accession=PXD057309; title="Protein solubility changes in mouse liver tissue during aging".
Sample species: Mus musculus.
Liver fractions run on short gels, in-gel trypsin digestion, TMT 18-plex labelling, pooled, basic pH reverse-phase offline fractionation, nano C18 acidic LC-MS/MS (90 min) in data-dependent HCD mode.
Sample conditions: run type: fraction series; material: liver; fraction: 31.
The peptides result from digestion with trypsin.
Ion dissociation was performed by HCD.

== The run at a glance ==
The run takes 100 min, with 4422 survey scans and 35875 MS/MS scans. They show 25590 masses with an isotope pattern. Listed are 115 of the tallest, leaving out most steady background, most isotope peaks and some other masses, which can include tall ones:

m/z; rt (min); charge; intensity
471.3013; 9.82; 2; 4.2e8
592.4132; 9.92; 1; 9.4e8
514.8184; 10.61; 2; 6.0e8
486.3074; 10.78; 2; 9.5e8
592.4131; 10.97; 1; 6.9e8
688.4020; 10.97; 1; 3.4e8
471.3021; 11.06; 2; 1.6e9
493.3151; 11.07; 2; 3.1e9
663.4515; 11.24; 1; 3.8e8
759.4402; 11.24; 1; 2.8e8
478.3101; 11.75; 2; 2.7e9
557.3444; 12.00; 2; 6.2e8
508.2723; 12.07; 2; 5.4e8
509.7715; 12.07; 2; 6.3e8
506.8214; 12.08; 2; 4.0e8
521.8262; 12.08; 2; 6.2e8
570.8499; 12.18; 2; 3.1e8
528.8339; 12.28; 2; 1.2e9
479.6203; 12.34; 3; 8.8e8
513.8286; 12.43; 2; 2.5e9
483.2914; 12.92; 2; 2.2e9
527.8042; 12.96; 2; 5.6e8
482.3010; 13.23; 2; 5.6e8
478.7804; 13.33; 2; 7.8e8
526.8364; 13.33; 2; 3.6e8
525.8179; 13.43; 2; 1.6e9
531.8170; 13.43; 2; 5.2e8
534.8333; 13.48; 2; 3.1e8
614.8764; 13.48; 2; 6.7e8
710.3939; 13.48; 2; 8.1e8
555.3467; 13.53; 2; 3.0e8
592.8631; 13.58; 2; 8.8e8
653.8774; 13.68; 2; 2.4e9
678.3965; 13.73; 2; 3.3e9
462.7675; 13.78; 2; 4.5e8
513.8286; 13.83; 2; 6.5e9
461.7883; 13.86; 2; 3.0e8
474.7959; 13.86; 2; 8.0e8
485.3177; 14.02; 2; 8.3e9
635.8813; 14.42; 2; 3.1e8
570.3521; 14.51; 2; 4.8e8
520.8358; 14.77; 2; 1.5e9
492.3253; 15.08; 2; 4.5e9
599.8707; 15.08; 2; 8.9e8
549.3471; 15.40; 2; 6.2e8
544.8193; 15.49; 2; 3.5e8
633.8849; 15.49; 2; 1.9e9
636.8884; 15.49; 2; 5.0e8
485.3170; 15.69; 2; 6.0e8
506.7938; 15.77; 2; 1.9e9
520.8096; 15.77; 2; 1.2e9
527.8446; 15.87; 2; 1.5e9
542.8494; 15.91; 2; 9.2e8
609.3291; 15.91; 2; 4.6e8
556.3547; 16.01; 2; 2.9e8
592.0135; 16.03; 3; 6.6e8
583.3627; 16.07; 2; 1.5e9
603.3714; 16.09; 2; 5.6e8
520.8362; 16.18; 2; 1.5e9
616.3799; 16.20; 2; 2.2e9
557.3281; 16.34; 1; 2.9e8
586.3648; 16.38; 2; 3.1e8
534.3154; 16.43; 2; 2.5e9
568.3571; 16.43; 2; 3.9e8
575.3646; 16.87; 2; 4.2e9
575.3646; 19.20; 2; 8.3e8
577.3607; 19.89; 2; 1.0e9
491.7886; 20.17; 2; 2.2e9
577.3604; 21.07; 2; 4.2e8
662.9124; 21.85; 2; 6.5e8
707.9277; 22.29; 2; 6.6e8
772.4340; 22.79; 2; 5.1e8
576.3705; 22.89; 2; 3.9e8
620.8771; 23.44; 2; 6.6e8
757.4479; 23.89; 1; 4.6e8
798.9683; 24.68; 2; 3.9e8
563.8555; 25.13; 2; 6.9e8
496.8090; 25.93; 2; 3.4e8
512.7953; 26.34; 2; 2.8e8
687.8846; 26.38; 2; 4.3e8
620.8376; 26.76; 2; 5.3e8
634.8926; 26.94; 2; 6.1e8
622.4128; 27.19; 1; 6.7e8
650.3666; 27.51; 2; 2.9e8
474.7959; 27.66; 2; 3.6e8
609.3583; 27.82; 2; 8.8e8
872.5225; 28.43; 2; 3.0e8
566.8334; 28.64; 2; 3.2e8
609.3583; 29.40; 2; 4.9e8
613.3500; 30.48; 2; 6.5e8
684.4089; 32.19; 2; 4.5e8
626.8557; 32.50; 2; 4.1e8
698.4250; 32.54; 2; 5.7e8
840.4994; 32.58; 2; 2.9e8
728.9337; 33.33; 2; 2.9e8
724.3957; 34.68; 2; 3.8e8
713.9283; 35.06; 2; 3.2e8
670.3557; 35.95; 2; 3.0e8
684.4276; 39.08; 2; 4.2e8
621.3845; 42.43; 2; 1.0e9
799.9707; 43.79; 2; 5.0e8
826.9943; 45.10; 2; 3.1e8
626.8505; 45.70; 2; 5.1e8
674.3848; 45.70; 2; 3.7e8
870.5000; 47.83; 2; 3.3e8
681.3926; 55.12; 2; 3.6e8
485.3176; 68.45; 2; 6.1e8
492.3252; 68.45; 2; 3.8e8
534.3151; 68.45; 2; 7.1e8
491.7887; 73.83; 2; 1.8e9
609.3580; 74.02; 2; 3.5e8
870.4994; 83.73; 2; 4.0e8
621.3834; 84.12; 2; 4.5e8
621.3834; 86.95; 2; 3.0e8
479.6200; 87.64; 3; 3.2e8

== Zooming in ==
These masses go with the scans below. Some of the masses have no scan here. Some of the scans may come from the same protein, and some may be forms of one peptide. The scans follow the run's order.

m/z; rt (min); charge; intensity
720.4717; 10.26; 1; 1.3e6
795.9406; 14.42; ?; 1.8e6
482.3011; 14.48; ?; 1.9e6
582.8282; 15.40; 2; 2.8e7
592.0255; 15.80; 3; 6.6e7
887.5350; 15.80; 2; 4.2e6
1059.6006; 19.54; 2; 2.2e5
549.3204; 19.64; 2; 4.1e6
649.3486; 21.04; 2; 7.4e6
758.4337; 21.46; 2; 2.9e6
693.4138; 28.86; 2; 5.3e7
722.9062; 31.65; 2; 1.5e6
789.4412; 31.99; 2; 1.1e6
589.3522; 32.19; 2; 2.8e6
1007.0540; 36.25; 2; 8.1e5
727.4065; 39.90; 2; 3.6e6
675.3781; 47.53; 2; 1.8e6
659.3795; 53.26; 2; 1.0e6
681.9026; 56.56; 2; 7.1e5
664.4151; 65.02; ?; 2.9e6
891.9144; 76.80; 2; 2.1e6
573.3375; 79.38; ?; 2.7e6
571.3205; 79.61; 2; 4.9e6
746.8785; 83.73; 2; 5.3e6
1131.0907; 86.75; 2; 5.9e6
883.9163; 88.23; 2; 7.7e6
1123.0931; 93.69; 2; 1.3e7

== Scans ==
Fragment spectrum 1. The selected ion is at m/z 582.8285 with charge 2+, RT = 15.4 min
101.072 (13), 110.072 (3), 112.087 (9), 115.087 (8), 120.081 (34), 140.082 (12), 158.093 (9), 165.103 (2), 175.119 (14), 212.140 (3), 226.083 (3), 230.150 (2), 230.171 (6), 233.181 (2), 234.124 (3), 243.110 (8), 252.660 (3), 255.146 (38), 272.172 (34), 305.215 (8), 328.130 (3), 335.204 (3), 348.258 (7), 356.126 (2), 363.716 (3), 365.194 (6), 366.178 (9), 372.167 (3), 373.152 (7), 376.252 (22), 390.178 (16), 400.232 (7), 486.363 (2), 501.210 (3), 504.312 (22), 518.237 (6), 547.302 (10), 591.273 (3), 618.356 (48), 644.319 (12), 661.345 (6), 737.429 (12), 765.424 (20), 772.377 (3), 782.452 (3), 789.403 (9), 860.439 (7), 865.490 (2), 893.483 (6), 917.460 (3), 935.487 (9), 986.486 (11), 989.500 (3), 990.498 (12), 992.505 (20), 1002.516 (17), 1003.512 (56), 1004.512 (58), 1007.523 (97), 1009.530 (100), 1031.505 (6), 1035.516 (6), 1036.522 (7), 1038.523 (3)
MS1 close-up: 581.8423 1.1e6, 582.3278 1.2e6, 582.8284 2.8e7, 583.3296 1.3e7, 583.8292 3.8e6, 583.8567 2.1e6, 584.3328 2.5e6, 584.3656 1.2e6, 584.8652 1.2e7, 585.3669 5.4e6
Peak annotations: 175.119 y1, 272.172 y2, 400.232 y3, 547.302 y4, 661.345 y5, 789.403 y6, 376.252 b1, 504.312 b2, 618.356 b3, 765.424 b4, 893.483 b5, 158.093 y1-NH3, 255.146 y2-NH3, 644.319 y5-NH3, 772.377 y6-NH3, 348.258 a1, 737.429 a4, 865.490 a5, 390.178 int QNF, 518.237 int QNFQ, 101.072 imm(Q), 112.087 imm(R-NH3), 120.081 imm(F), 305.215 intact tag
ID: [TMTpro]-AQNFQPR (0.99)

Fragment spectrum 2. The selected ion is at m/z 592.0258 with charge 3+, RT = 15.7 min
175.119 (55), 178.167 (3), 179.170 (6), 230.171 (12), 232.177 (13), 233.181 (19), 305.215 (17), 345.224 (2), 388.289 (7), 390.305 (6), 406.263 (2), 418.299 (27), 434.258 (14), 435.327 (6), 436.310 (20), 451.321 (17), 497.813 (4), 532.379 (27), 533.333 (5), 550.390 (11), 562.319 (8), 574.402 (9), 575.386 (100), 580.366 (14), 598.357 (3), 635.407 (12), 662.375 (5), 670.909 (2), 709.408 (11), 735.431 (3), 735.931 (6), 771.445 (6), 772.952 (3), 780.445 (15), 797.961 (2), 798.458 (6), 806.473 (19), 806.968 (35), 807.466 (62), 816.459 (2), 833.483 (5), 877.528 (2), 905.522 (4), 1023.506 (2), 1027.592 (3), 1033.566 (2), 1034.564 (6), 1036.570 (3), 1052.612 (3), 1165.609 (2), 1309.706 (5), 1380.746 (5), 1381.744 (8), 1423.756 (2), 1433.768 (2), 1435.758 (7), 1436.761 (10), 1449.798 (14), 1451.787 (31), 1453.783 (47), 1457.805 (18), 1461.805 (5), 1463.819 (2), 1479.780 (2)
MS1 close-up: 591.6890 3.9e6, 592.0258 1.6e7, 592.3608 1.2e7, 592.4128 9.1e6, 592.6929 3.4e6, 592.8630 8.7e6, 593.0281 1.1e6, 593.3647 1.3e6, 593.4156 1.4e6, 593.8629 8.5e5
Peak annotations: 451.321 y1, 580.366 y2, 709.408 y3, 780.445 y4, 670.909 y6 2+, 434.258 b1, 562.319 b2, 497.813 b3 2+, 533.333 b4 2+, 662.375 b6 2+, 406.263 a1, 305.215 intact tag
ID: [TMTpro]-EQK[TMTpro]AEEK[TMTpro] (0.90)

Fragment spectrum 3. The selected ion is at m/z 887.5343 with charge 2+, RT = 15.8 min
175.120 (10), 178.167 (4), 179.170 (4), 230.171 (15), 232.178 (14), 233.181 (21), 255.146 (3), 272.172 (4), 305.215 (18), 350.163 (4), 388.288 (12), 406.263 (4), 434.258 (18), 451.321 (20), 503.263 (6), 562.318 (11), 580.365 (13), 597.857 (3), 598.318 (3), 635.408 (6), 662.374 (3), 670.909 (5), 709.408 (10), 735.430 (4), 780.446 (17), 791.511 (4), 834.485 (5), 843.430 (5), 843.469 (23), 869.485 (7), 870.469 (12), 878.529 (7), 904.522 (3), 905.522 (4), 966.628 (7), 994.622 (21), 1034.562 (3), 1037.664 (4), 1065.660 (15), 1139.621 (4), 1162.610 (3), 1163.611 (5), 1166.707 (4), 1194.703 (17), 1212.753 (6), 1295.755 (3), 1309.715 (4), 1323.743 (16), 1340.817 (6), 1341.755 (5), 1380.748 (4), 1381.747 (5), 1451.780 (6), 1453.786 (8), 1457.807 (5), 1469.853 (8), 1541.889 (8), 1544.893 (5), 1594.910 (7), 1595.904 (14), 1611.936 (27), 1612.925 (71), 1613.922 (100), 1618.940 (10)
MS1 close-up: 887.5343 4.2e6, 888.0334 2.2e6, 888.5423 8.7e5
The same neutral mass as scan 2, at another charge and at about the same time. Shared peaks include scan 2's b1, b2, b6 2+, y1, y2, y3, y4 and y6 2+.
Peak annotations: 451.321 y1, 580.365 y2, 709.408 y3, 780.446 y4, 1212.753 y5, 1340.817 y6, 670.909 y6 2+, 434.258 b1, 562.318 b2, 994.622 b3, 1065.660 b4, 1194.703 b5, 597.857 b5 2+, 1323.743 b6, 662.374 b6 2+, 406.263 a1, 966.628 a3, 1037.664 a4, 1166.707 a5, 1295.755 a6, 878.529 parent-H2O 2+, 305.215 intact tag
ID: [TMTpro]-EQK[TMTpro]AEEK[TMTpro] (0.99)

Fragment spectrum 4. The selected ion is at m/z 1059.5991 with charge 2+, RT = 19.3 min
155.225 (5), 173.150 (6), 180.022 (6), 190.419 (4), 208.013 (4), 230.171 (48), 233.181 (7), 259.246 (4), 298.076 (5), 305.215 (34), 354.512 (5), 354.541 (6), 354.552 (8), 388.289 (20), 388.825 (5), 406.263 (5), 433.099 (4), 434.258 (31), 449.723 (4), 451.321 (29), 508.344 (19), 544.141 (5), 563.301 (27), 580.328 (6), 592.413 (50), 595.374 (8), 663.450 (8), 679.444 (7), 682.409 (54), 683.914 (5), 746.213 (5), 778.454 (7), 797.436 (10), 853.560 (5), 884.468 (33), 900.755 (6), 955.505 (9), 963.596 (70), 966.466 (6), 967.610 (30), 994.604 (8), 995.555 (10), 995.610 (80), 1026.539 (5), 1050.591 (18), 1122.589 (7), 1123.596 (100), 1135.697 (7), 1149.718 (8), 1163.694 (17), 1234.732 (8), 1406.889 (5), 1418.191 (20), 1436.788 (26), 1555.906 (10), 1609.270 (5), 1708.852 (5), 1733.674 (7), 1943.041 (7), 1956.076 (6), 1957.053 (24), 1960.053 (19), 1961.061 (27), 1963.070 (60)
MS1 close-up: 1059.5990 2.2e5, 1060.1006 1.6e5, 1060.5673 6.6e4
Peak annotations: 451.321 y1, 508.344 y2, 595.374 y3, 682.409 y4, 797.436 y5, 884.468 y6, 955.505 y7, 1026.539 y8, 1123.596 y9, 1555.906 y10, 778.454 y10 2+, 434.258 b1, 563.301 b2, 995.610 b3, 1163.694 b5, 1234.732 b6, 1436.788 b8, 406.263 a1, 967.610 a3, 1135.697 a5, 1050.591 parent-H2O 2+, 305.215 intact tag
ID: [TMTpro]-EEK[TMTpro]PAASDSSGK[TMTpro] (0.99)

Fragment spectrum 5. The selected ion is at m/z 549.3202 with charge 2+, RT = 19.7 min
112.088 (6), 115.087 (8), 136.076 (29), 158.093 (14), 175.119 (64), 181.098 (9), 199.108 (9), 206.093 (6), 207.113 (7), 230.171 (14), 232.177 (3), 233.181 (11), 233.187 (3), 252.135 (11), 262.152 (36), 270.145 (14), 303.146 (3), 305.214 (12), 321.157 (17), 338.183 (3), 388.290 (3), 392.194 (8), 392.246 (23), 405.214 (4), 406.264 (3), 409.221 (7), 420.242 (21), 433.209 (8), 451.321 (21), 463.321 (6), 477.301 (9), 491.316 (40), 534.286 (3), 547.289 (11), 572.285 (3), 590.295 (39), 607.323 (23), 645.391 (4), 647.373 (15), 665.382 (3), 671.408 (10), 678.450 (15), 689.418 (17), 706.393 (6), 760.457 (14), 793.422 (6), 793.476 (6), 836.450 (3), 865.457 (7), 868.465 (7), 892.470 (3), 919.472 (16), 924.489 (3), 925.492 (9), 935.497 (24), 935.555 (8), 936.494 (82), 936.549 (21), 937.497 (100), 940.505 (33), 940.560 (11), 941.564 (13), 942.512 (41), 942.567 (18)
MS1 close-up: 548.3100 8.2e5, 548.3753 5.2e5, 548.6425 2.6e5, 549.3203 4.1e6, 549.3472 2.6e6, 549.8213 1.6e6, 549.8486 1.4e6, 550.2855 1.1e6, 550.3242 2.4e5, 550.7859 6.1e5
Peak annotations: 175.119 y1, 338.183 y2, 409.221 y3, 607.323 y5, 706.393 y6, 392.246 b1, 491.316 b2, 689.418 b4, 760.457 b5, 158.093 y1-NH3, 321.157 y2-NH3, 392.194 y3-NH3, 590.295 y5-NH3, 671.408 b4-H2O, 463.321 a2, 252.135 int PTA-H2O, 270.145 int PTA, 433.209 int PTAY, 112.088 imm(R-NH3), 136.076 imm(Y), 305.214 intact tag
ID: [TMTpro]-SVPTAYR (0.99)

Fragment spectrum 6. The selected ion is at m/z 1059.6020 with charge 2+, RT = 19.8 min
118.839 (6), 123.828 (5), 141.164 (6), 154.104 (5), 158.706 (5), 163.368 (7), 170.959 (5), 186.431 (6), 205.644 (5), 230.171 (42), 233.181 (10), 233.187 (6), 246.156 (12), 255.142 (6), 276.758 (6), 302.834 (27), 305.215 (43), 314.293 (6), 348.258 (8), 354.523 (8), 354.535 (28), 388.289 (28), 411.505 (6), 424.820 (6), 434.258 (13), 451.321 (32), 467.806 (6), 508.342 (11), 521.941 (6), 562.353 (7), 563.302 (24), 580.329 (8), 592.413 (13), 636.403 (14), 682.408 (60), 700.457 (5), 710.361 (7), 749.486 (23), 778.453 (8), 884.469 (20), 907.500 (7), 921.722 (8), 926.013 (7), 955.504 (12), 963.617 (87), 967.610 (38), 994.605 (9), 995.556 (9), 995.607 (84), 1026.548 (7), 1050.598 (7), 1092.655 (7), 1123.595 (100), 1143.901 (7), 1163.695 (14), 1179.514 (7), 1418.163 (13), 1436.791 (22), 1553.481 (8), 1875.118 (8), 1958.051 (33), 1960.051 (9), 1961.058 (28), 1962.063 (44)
The same precursor as scan 4 and at about the same time. The peaks in common include that scan's y1, y2, y4, y6, y7, y8, y9 and y10 2+.
Peak annotations: 451.321 y1, 508.342 y2, 682.408 y4, 884.469 y6, 955.504 y7, 1026.548 y8, 1123.595 y9, 778.453 y10 2+, 434.258 b1, 563.302 b2, 995.607 b3, 1092.655 b4, 1163.695 b5, 1436.791 b8, 967.610 a3, 1050.598 parent-H2O 2+, 562.353 int EK[TMTpro], 305.215 intact tag
ID: [TMTpro]-EEK[TMTpro]PAASDSSGK[TMTpro] (0.99)

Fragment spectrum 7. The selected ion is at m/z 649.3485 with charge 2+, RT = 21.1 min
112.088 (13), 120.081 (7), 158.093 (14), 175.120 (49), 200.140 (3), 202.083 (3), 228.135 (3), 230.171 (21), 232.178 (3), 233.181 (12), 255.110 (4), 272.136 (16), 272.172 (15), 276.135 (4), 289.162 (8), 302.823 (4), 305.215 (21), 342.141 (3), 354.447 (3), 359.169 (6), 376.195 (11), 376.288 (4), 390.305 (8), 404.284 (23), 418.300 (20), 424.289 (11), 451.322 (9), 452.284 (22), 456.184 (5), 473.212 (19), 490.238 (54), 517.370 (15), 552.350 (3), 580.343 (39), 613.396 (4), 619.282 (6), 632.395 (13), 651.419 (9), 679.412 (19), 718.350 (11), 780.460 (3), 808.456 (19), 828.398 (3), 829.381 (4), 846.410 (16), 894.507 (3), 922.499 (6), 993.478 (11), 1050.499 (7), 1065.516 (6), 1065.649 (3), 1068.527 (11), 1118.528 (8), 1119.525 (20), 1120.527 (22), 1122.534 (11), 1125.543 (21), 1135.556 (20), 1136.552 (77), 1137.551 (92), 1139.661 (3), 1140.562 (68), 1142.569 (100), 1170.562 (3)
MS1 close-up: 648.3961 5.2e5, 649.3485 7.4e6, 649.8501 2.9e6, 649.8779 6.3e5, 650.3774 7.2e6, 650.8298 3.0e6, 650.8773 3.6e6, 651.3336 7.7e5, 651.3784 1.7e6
Peak annotations: 175.120 y1, 289.162 y2, 376.195 y3, 490.238 y4, 619.282 y5, 718.350 y6, 846.410 y7, 452.284 b1, 580.343 b2, 679.412 b3, 808.456 b4, 922.499 b5, 158.093 y1-NH3, 272.136 y2-NH3, 359.169 y3-NH3, 473.212 y4-NH3, 828.398 y7-H2O, 829.381 y7-NH3, 424.289 a1, 552.350 a2, 651.419 a3, 780.460 a4, 894.507 a5, 112.088 imm(R-NH3), 120.081 imm(F), 305.215 intact tag
ID: [TMTpro]-FQVENSNR (0.99)

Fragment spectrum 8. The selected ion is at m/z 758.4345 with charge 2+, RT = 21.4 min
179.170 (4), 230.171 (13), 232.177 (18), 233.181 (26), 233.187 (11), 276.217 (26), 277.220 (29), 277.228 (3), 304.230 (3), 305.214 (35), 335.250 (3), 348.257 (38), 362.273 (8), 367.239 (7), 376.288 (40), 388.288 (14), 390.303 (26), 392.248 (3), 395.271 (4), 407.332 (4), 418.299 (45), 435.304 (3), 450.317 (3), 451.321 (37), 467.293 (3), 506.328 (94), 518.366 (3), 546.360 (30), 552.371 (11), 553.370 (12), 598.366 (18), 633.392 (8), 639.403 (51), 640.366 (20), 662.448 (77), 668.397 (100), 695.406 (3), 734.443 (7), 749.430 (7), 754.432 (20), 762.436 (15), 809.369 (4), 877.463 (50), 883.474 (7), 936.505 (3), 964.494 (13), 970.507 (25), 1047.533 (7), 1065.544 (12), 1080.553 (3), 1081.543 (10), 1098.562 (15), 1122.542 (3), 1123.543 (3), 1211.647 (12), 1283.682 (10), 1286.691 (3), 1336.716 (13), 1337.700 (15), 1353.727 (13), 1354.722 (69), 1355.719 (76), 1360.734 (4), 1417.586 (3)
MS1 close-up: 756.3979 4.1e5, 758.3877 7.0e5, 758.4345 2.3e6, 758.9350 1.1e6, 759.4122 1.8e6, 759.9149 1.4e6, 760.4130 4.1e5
Peak annotations: 451.321 y1, 552.371 y2, 639.403 y3, 754.432 y4, 883.474 y5, 970.507 y6, 1098.562 y7, 418.299 b1, 546.360 b2, 633.392 b3, 762.436 b4, 877.463 b5, 964.494 b6, 1065.544 b7, 1080.553 y7-H2O, 1081.543 y7-NH3, 1047.533 b7-H2O, 390.303 a1, 518.366 a2, 734.443 a4, 936.505 a6, 749.430 parent-H2O 2+, 305.214 intact tag
ID: [TMTpro]-LQSEDSTK[TMTpro] (0.99)

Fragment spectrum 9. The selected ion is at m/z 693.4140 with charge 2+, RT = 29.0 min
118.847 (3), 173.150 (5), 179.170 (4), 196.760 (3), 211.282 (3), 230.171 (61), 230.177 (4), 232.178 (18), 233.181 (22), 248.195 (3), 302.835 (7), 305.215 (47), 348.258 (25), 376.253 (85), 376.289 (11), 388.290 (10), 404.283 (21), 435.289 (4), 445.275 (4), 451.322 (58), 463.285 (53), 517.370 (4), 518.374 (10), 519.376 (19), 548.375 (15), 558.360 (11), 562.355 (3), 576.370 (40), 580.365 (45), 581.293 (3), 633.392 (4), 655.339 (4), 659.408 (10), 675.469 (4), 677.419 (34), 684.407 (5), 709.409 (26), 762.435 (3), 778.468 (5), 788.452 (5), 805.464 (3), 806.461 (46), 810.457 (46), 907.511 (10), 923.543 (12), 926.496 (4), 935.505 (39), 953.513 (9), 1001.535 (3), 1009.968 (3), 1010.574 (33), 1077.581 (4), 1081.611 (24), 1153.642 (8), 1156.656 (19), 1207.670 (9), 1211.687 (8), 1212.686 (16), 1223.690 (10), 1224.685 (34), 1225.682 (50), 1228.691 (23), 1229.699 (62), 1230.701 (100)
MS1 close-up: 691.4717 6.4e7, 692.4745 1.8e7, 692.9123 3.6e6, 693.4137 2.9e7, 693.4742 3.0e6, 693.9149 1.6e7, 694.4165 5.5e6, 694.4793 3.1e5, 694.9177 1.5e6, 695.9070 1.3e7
Peak annotations: 451.322 y1, 580.365 y2, 709.409 y3, 810.457 y4, 923.543 y5, 1010.574 y6, 376.253 b1, 463.285 b2, 576.370 b3, 677.419 b4, 806.461 b5, 935.505 b6, 562.355 y2-H2O, 445.275 b2-H2O, 558.360 b3-H2O, 659.408 b4-H2O, 788.452 b5-H2O, 348.258 a1, 435.289 a2, 548.375 a3, 778.468 a5, 907.511 a6, 684.407 parent-H2O 2+, 305.215 intact tag
ID: [TMTpro]-ASLTEEK[TMTpro] (0.99)

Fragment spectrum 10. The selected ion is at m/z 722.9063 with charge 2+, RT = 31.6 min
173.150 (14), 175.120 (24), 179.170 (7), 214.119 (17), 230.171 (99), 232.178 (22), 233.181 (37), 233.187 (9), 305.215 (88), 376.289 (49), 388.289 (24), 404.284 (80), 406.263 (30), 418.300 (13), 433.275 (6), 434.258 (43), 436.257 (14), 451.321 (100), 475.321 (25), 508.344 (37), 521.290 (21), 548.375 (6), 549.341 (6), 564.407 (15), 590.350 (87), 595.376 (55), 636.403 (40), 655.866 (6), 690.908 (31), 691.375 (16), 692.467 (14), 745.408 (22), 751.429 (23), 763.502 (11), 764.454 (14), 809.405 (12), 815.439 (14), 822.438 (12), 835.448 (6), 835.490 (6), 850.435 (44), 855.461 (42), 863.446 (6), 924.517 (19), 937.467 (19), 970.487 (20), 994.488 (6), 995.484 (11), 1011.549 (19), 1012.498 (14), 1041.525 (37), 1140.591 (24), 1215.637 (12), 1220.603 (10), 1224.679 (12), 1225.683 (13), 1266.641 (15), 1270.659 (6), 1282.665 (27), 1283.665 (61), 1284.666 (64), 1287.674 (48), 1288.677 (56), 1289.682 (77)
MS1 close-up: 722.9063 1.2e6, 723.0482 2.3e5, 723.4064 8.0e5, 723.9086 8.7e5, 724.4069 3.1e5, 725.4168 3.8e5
Peak annotations: 451.321 y1, 508.344 y2, 595.376 y3, 855.461 y5, 970.487 y6, 1041.525 y7, 404.284 b1, 475.321 b2, 590.350 b3, 850.435 b5, 937.467 b6, 994.488 b7, 376.289 a1, 822.438 a5, 305.215 intact tag
ID: [TMTpro]-VADMESGK[TMTpro] (0.99)

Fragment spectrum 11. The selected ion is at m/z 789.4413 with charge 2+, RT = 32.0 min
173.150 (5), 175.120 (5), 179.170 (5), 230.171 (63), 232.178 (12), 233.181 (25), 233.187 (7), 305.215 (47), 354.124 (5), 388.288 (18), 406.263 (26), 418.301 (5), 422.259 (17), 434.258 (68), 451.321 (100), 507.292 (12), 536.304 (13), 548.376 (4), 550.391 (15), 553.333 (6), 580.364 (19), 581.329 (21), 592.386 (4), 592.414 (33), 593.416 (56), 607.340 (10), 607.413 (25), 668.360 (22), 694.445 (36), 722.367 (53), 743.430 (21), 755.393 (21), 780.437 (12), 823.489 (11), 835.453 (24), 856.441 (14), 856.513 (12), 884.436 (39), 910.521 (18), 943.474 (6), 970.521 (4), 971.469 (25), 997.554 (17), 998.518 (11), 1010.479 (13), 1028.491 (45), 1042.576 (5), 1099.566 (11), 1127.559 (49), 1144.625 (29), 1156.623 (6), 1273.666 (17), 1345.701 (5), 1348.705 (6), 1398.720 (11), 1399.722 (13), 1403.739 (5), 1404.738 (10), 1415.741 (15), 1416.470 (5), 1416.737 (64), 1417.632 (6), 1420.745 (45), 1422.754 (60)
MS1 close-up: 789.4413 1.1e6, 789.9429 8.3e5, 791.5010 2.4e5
Peak annotations: 451.321 y1, 550.391 y2, 607.413 y3, 694.445 y4, 823.489 y5, 910.521 y6, 997.554 y7, 1144.625 y8, 434.258 b1, 581.329 b2, 668.360 b3, 755.393 b4, 884.436 b5, 971.469 b6, 1028.491 b7, 1127.559 b8, 1010.479 b7-H2O, 406.263 a1, 553.333 a2, 856.441 a5, 943.474 a6, 1099.566 a8, 780.437 parent-H2O 2+, 305.215 intact tag
ID: [TMTpro]-EFSSESGVK[TMTpro] (0.99)

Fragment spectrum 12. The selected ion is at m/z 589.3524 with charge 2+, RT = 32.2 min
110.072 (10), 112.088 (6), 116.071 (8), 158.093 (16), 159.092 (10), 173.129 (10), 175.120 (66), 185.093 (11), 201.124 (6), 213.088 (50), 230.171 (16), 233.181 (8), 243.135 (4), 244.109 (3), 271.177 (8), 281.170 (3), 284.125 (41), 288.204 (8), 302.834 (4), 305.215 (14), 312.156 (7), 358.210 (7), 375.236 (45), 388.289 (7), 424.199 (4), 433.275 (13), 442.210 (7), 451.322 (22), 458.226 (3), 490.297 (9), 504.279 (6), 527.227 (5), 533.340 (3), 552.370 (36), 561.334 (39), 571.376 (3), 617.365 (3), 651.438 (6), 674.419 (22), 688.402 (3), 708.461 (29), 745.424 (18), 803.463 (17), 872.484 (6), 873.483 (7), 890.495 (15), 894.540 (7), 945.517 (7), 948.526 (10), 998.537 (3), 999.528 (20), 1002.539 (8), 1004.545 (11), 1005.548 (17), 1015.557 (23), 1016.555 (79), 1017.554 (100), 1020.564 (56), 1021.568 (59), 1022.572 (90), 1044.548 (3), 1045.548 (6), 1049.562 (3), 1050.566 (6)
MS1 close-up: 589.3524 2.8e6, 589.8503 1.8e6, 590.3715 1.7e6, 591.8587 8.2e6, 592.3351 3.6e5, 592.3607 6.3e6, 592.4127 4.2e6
Peak annotations: 175.120 y1, 288.204 y2, 375.236 y3, 504.279 y4, 617.365 y5, 688.402 y6, 745.424 y7, 433.275 b1, 490.297 b2, 561.334 b3, 674.419 b4, 803.463 b5, 890.495 b6, 158.093 y1-NH3, 271.177 y2-NH3, 358.210 y3-NH3, 872.484 b6-H2O, 533.340 a3, 112.088 imm(R-NH3), 305.215 intact tag
ID: [TMTpro]-QGALESLR (0.99)

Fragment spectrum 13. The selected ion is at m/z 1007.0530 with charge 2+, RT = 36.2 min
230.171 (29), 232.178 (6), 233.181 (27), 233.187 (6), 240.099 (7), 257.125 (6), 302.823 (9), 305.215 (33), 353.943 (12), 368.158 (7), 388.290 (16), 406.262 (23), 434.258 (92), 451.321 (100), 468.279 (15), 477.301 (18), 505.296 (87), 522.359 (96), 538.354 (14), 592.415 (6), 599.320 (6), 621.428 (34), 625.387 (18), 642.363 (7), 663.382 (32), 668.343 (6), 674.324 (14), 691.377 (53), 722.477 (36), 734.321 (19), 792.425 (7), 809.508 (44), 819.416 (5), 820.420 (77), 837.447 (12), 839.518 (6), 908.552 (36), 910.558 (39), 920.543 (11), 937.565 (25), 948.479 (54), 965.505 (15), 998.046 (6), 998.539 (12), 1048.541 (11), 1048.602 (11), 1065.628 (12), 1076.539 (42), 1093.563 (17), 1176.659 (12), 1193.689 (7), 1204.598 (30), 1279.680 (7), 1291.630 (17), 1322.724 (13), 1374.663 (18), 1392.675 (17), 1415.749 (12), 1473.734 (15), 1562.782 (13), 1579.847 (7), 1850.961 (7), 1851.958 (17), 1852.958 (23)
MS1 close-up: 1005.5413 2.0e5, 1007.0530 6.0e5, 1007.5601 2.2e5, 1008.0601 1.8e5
Peak annotations: 451.321 y1, 522.359 y2, 621.428 y3, 722.477 y4, 809.508 y5, 937.565 y6, 1065.628 y7, 1193.689 y8, 1322.724 y9, 1579.847 y11, 434.258 b1, 505.296 b2, 691.377 b3, 820.420 b4, 948.479 b5, 1076.539 b6, 1204.598 b7, 1291.630 b8, 1392.675 b9, 1562.782 b11, 920.543 y6-NH3, 1048.602 y7-NH3, 1176.659 y8-NH3, 1374.663 b9-H2O, 1473.734 b10-H2O, 406.262 a1, 477.301 a2, 663.382 a3, 792.425 a4, 1048.541 a6, 998.046 parent-H2O 2+, 998.539 parent-NH3 2+, 257.125 int QQ, 305.215 intact tag
ID: [TMTpro]-EAWEQQQSTVAK[TMTpro] (0.99)

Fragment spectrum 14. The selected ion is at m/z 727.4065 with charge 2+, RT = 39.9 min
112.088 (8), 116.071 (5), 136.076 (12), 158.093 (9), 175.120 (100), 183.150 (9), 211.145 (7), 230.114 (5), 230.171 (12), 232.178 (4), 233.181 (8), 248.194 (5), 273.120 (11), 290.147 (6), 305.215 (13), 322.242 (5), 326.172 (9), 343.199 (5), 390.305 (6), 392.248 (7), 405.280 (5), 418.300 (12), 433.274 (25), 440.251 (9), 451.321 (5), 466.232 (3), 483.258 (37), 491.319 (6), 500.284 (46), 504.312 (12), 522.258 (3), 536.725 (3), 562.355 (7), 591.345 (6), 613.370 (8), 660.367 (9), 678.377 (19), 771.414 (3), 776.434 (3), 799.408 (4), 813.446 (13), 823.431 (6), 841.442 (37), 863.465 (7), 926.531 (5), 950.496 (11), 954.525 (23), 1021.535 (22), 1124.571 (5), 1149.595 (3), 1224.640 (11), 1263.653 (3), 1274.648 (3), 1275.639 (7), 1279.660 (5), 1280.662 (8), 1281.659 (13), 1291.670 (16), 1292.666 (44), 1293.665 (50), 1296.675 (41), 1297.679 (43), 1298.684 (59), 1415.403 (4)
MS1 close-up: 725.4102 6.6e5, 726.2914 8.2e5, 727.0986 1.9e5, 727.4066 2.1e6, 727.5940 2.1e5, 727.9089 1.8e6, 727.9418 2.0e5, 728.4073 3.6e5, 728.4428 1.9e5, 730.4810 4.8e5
Peak annotations: 175.120 y1, 290.147 y2, 500.284 y4, 613.370 y5, 776.434 y6, 863.465 y7, 950.496 y8, 1021.535 y9, 433.274 b1, 504.312 b2, 591.345 b3, 678.377 b4, 841.442 b5, 954.525 b6, 158.093 y1-NH3, 273.120 y2-NH3, 483.258 y4-NH3, 660.367 b4-H2O, 823.431 b5-H2O, 405.280 a1, 813.446 a5, 926.531 a6, 183.150 int IP-CO, 211.145 int IP, 326.172 int PLD, 112.088 imm(R-NH3), 136.076 imm(Y), 305.215 intact tag
ID: [TMTpro]-QASSYIPLDR (0.99)

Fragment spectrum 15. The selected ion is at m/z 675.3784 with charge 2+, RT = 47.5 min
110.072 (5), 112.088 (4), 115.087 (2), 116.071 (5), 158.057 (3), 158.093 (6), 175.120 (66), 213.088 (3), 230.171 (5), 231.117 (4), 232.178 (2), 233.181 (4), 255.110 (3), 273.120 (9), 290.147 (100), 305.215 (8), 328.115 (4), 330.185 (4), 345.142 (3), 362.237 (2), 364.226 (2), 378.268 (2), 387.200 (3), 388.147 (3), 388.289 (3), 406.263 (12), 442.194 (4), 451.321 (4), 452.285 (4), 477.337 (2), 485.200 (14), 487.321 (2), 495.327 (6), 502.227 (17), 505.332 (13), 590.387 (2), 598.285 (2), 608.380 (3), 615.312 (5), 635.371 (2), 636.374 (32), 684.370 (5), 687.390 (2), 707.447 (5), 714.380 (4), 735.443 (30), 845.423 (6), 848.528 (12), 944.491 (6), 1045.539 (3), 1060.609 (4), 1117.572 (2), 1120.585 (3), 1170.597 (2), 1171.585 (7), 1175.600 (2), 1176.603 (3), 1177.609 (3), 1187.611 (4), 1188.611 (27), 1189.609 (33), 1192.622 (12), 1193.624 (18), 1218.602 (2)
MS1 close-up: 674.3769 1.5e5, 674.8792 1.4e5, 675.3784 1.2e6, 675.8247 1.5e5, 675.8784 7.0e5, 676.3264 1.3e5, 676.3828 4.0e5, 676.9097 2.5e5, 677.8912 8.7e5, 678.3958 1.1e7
Peak annotations: 175.120 y1, 290.147 y2, 502.227 y4, 615.312 y5, 714.380 y6, 845.423 y7, 944.491 y8, 406.263 b1, 505.332 b2, 636.374 b3, 735.443 b4, 848.528 b5, 1060.609 b7, 158.093 y1-NH3, 273.120 y2-NH3, 388.147 y3-NH3, 485.200 y4-NH3, 598.285 y5-NH3, 487.321 b2-H2O, 378.268 a1, 477.337 a2, 608.380 a3, 707.447 a4, 213.088 int PD, 231.117 int VM, 328.115 int PDD, 330.185 int VMV, 112.088 imm(R-NH3), 305.215 intact tag
ID: [TMTpro]-TVMVIPDDR (0.99)

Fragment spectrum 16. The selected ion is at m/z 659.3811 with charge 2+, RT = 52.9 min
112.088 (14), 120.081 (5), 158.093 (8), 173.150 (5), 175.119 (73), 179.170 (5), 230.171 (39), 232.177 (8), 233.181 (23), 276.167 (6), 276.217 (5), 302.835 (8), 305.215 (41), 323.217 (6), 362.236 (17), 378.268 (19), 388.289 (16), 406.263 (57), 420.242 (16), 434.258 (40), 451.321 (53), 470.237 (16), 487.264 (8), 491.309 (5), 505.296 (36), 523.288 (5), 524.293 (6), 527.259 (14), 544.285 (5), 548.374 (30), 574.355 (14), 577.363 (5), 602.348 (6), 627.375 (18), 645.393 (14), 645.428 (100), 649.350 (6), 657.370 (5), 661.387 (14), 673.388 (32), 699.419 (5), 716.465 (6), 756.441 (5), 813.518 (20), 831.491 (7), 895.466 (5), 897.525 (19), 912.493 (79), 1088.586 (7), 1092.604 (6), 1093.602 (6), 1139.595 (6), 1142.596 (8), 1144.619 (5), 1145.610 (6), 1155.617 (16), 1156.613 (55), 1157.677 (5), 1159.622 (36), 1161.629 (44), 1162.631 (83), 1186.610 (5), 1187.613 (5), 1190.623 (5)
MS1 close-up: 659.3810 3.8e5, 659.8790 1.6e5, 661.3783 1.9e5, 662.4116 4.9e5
Peak annotations: 175.119 y1, 276.167 y2, 487.264 y4, 544.285 y5, 657.370 y6, 912.493 y9, 406.263 b1, 574.355 b3, 661.387 b4, 831.491 b6, 158.093 y1-NH3, 470.237 y4-NH3, 527.259 y5-NH3, 895.466 y9-NH3, 378.268 a1, 523.288 int PASLGP, 112.088 imm(R-NH3), 305.215 intact tag
ID: [TMTpro]-TPASLGPNTR (0.99)

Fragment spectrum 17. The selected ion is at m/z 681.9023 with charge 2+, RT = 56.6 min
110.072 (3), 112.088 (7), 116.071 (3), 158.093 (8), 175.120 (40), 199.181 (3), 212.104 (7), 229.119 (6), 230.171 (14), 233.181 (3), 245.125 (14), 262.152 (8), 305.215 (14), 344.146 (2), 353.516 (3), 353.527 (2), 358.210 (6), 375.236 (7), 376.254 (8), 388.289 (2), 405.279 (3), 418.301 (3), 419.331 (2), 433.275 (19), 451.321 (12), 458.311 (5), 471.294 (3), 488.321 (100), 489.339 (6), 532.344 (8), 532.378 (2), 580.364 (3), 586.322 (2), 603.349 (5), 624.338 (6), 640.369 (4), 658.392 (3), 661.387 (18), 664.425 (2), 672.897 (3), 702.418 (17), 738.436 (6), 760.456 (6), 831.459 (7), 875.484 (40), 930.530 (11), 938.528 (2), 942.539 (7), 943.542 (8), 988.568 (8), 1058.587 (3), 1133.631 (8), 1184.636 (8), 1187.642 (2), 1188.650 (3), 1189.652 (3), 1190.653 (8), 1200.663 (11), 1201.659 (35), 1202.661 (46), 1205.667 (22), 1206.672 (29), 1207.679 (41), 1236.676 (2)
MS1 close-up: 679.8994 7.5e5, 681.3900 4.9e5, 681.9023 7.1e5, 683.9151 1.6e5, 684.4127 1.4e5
Peak annotations: 175.120 y1, 262.152 y2, 375.236 y3, 488.321 y4, 603.349 y5, 702.418 y6, 831.459 y7, 930.530 y8, 433.275 b1, 532.344 b2, 661.387 b3, 760.456 b4, 875.484 b5, 988.568 b6, 158.093 y1-NH3, 245.125 y2-NH3, 358.210 y3-NH3, 471.294 y4-NH3, 586.322 y5-NH3, 405.279 a1, 672.897 parent-H2O 2+, 229.119 int VE, 344.146 int EVD, 112.088 imm(R-NH3), 305.215 intact tag
ID: [TMTpro]-QVEVDLLSR (0.99)

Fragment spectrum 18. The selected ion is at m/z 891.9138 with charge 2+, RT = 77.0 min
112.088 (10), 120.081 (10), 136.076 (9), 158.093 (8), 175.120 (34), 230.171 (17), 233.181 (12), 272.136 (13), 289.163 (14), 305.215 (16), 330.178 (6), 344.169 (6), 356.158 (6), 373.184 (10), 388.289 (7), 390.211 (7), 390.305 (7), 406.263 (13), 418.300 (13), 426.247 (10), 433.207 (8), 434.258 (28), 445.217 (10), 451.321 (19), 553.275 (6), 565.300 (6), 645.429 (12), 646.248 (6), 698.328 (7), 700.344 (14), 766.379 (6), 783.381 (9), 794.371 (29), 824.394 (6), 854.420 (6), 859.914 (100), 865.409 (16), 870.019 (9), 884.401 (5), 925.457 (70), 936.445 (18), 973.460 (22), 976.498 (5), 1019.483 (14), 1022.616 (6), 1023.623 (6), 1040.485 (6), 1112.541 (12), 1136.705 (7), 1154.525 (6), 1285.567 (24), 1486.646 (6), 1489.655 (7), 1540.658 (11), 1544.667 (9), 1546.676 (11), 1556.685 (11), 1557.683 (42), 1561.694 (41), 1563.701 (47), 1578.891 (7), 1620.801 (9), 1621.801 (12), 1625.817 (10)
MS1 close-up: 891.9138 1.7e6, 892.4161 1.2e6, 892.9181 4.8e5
Peak annotations: 175.120 y1, 289.163 y2, 390.211 y3, 553.275 y4, 700.344 y5, 434.258 b1, 565.300 b2, 794.371 b4, 865.409 b5, 936.445 b6, 158.093 y1-NH3, 272.136 y2-NH3, 373.184 y3-NH3, 783.381 y6-CH4SO, 854.420 y7-CH4SO, 925.457 y8-CH4SO, 1040.485 y9-CH4SO, 1154.525 y10-CH4SO, 1285.567 y11-CH4SO, 1019.483 b7-CH4SO, 406.263 a1, 766.379 a4, 859.914 parent-CH4SO 2+, 112.088 imm(R-NH3), 120.081 imm(F), 136.076 imm(Y), 305.215 intact tag
ID: [TMTpro]-EMNDAAM[Oxidation]FYTNR (0.99)

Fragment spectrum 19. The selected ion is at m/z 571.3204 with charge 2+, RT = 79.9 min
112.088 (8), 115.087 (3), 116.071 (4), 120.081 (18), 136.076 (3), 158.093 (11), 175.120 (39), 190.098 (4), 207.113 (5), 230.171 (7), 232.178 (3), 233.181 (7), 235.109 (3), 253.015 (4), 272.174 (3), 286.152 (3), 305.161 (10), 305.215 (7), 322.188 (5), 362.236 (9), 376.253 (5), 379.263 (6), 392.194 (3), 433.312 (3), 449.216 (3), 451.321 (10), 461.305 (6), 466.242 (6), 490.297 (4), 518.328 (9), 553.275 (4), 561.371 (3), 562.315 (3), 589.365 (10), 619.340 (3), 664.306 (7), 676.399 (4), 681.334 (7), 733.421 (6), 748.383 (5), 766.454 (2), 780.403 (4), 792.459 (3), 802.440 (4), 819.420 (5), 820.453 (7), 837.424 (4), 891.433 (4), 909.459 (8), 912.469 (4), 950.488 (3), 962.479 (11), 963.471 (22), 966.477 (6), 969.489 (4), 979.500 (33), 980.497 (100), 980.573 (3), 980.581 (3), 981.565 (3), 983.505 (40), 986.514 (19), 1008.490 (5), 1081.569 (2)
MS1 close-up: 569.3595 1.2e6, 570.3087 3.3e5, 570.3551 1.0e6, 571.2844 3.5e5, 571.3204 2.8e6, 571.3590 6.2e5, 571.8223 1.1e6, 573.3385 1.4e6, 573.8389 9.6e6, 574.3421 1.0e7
Peak annotations: 175.120 y1, 322.188 y2, 466.242 y4, 553.275 y5, 681.334 y7, 780.403 y8, 362.236 b1, 461.305 b2, 518.328 b3, 589.365 b4, 676.399 b5, 733.421 b6, 820.453 b7, 158.093 y1-NH3, 305.161 y2-NH3, 392.194 y3-NH3, 449.216 y4-NH3, 664.306 y7-NH3, 802.440 b7-H2O, 433.312 a2, 561.371 a4, 792.459 a7, 562.315 parent-H2O 2+, 112.088 imm(R-NH3), 120.081 imm(F), 305.215 intact tag
ID: [TMTpro]-GVGASGSFR (0.99)

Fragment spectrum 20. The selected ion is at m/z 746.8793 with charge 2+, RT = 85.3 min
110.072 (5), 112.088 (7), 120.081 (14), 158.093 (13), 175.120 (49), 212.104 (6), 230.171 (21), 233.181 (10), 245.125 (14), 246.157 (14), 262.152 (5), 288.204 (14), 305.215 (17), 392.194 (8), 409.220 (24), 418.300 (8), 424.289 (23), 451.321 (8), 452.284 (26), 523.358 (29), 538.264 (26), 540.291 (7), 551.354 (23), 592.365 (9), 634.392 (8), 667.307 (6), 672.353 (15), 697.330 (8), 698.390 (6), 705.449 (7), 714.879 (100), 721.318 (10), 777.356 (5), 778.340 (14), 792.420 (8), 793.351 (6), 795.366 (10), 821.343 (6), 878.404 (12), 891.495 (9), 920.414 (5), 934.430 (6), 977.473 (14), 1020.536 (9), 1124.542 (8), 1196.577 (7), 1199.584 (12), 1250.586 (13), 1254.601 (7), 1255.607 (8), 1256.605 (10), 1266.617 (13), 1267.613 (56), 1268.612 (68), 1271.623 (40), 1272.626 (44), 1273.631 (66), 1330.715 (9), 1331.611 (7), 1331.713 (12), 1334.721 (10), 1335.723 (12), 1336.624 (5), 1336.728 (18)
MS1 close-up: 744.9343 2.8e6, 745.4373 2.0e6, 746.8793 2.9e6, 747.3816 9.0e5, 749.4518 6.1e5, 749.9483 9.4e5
Peak annotations: 175.120 y1, 262.152 y2, 409.220 y3, 538.264 y4, 667.307 y5, 795.366 y6, 452.284 b1, 551.354 b2, 698.390 b3, 158.093 y1-NH3, 245.125 y2-NH3, 392.194 y3-NH3, 777.356 y6-H2O, 778.340 y6-NH3, 878.404 y7-CH4SO, 977.473 y8-CH4SO, 634.392 b3-CH4SO, 891.495 b5-CH4SO, 1020.536 b6-CH4SO, 424.289 a1, 523.358 a2, 714.879 parent-CH4SO 2+, 112.088 imm(R-NH3), 120.081 imm(F), 305.215 intact tag
ID: [TMTpro]-FVM[Oxidation]QEEFSR (0.99)

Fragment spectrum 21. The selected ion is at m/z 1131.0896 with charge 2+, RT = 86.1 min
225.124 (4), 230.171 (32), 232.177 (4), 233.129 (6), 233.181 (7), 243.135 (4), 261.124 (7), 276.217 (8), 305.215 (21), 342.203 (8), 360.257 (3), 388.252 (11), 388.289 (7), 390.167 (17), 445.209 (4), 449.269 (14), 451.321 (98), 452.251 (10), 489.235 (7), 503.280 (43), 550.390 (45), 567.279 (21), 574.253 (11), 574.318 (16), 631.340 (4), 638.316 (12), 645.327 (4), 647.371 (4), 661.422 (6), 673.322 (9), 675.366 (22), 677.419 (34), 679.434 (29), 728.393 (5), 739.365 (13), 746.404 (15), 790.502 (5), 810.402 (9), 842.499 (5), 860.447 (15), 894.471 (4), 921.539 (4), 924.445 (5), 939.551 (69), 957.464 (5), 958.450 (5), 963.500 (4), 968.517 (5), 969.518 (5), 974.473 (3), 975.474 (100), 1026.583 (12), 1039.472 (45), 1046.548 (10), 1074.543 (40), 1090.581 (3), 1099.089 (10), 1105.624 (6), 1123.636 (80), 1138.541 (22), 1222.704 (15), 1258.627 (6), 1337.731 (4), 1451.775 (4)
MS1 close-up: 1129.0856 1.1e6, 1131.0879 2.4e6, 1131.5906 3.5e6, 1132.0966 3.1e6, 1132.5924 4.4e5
Peak annotations: 451.321 y1, 550.390 y2, 679.434 y3, 842.499 y4, 939.551 y5, 1026.583 y6, 1123.636 y7, 1222.704 y8, 1337.731 y9, 1451.775 y10, 452.251 b1, 567.279 b2, 638.316 b3, 739.365 b4, 810.402 b5, 924.445 b6, 1039.472 b7, 1138.541 b8, 661.422 y3-H2O, 921.539 y5-H2O, 1105.624 y7-H2O, 503.280 b2-CH4SO, 574.318 b3-CH4SO, 675.366 b4-CH4SO, 746.404 b5-CH4SO, 860.447 b6-CH4SO, 975.474 b7-CH4SO, 1074.543 b8-CH4SO, 1258.627 b10-CH4SO, 1099.089 parent-CH4SO 2+, 233.129 int PY-CO, 261.124 int PY, 390.167 int PYE, 445.209 int PSPY, 489.235 int PYEV, 574.253 int PSPYE, 673.322 int PSPYEV, 305.215 intact tag
ID: [TMTpro]-M[Oxidation]DATANDVPSPYEVK[TMTpro] (0.99)

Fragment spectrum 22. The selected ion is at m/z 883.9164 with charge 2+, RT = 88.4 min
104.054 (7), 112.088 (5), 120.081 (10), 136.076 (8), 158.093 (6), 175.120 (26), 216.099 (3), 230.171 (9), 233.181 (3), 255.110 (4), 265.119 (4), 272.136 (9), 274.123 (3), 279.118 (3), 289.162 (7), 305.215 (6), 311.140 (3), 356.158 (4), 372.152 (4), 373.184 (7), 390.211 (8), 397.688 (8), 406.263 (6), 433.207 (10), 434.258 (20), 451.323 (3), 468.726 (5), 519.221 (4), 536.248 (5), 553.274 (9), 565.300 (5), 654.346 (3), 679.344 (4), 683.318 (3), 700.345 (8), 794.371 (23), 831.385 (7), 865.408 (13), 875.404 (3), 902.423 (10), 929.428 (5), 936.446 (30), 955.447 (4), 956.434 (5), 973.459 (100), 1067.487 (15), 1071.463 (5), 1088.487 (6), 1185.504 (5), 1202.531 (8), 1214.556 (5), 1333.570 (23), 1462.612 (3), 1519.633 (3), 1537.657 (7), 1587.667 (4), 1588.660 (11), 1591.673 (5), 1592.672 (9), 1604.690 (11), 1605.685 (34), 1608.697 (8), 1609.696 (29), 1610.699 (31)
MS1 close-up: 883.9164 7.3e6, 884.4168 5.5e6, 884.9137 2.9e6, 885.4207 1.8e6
Compared with scan 18, the neutral mass is about 15.99 Da lighter. Shared peaks include scan 18's b4, b5, b6, y1, y2, y3, y4 and y5.
Peak annotations: 175.120 y1, 289.162 y2, 390.211 y3, 553.274 y4, 700.345 y5, 831.385 y6, 902.423 y7, 973.459 y8, 1088.487 y9, 1202.531 y10, 1333.570 y11, 434.258 b1, 565.300 b2, 679.344 b3, 794.371 b4, 865.408 b5, 936.446 b6, 1067.487 b7, 1214.556 b8, 158.093 y1-NH3, 272.136 y2-NH3, 373.184 y3-NH3, 536.248 y4-NH3, 683.318 y5-NH3, 955.447 y8-H2O, 956.434 y8-NH3, 1071.463 y9-NH3, 1185.504 y10-NH3, 406.263 a1, 875.404 parent-NH3 2+, 216.099 int TN, 265.119 int YT, 274.123 int AAM, 279.118 int MF, 311.140 int FY, 372.152 int NDAA, 104.054 imm(M), 112.088 imm(R-NH3), 120.081 imm(F), 136.076 imm(Y), 305.215 intact tag
ID: [TMTpro]-EMNDAAMFYTNR (0.99)

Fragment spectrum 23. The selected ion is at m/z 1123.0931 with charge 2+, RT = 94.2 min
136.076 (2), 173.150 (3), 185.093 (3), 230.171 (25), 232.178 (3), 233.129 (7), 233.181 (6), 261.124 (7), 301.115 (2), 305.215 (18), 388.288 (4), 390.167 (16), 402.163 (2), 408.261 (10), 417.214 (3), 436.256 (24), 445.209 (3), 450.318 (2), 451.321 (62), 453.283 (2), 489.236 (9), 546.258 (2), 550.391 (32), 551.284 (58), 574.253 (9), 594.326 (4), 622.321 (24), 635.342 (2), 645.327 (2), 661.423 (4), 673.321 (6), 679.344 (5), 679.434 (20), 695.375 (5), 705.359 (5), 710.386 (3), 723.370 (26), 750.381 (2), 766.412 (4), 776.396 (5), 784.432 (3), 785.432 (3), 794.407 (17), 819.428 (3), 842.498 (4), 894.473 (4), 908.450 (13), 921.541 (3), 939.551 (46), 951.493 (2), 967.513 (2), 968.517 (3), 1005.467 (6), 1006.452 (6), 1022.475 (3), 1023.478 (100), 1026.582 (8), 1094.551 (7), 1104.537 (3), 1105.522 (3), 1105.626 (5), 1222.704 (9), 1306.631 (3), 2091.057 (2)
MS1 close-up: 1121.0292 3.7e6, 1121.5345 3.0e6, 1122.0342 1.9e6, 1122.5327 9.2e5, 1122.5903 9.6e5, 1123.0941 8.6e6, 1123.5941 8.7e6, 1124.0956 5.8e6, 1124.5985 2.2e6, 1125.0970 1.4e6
Compared with scan 21, the neutral mass is about 15.99 Da lighter. The peaks in common include that scan's y1, y2, y3, y4, y5, y6 and y8. Moved by the same mass: that scan's b1 to 436.256, b2 to 551.284, b3 to 622.321, b4 to 723.370, b5 to 794.407.
Peak annotations: 451.321 y1, 550.391 y2, 679.434 y3, 842.498 y4, 939.551 y5, 1026.582 y6, 1222.704 y8, 436.256 b1, 551.284 b2, 622.321 b3, 723.370 b4, 794.407 b5, 908.450 b6, 1023.478 b7, 1306.631 b10, 661.423 y3-H2O, 921.541 y5-H2O, 1105.626 y7-H2O, 705.359 b4-H2O, 776.396 b5-H2O, 1005.467 b7-H2O, 1006.452 b7-NH3, 1104.537 b8-H2O, 1105.522 b8-NH3, 408.261 a1, 594.326 a3, 695.375 a4, 766.412 a5, 185.093 int PS, 233.129 int PY-CO, 261.124 int PY, 301.115 int AND, 390.167 int PYE, 402.163 int TAND, 445.209 int PSPY, 489.236 int PYEV, 574.253 int PSPYE, 673.321 int PSPYEV, 136.076 imm(Y), 305.215 intact tag
ID: [TMTpro]-MDATANDVPSPYEVK[TMTpro] (0.99)

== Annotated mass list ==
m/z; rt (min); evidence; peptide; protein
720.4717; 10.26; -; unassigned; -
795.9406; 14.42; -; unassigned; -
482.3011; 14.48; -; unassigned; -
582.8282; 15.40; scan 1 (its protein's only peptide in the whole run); [TMTpro]-AQNFQPR; Ogfr (rests on one peptide)
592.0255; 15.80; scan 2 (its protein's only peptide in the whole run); [TMTpro]-EQK[TMTpro]AEEK[TMTpro]; Slc16a1 (rests on one peptide)
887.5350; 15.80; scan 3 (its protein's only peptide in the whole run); [TMTpro]-EQK[TMTpro]AEEK[TMTpro]; Slc16a1 (rests on one peptide)
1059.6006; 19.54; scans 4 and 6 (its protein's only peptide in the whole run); [TMTpro]-EEK[TMTpro]PAASDSSGK[TMTpro]; Tfg (rests on one peptide)
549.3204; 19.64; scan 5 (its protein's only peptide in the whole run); [TMTpro]-SVPTAYR; Sfswap (rests on one peptide)
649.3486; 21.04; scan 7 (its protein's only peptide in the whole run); [TMTpro]-FQVENSNR; Mug1 (rests on one peptide)
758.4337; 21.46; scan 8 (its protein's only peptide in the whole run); [TMTpro]-LQSEDSTK[TMTpro]; Baz1b (rests on one peptide)
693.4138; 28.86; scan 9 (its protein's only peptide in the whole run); [TMTpro]-ASLTEEK[TMTpro]; Me1 (or a close relative) (rests on one peptide)
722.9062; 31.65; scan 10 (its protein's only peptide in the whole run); [TMTpro]-VADMESGK[TMTpro]; Marf1 (rests on one peptide)
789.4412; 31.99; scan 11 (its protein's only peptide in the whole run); [TMTpro]-EFSSESGVK[TMTpro]; Zfp512b (rests on one peptide)
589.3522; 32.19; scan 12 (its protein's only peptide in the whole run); [TMTpro]-QGALESLR; Ifrd2 (rests on one peptide)
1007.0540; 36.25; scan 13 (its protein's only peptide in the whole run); [TMTpro]-EAWEQQQSTVAK[TMTpro]; Nop9 (rests on one peptide)
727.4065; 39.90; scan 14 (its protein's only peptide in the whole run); [TMTpro]-QASSYIPLDR; Mrpl58 (rests on one peptide)
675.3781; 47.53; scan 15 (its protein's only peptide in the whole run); [TMTpro]-TVMVIPDDR; Bccip (rests on one peptide)
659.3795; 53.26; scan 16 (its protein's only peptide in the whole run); [TMTpro]-TPASLGPNTR; Ugt2b35 (rests on one peptide)
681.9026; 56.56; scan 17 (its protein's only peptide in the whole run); [TMTpro]-QVEVDLLSR; Cers2 (rests on one peptide)
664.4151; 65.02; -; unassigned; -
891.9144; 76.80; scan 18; [TMTpro]-EMNDAAM[Oxidation]FYTNR; Cap1
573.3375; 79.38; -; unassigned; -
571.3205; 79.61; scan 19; [TMTpro]-GVGASGSFR; H1-0
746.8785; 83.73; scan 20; [TMTpro]-FVM[Oxidation]QEEFSR; Pdia3
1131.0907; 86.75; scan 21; [TMTpro]-M[Oxidation]DATANDVPSPYEVK[TMTpro]; Pdia3
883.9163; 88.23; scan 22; [TMTpro]-EMNDAAMFYTNR; Cap1
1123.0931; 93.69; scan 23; [TMTpro]-MDATANDVPSPYEVK[TMTpro]; Pdia3

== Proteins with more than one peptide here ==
- Scans 20, 21 and 23: 2 peptides of Protein disulfide-isomerase A3 (Pdia3, P27773). These scans cover residues 336-344 and 434-448 of its 505 residues.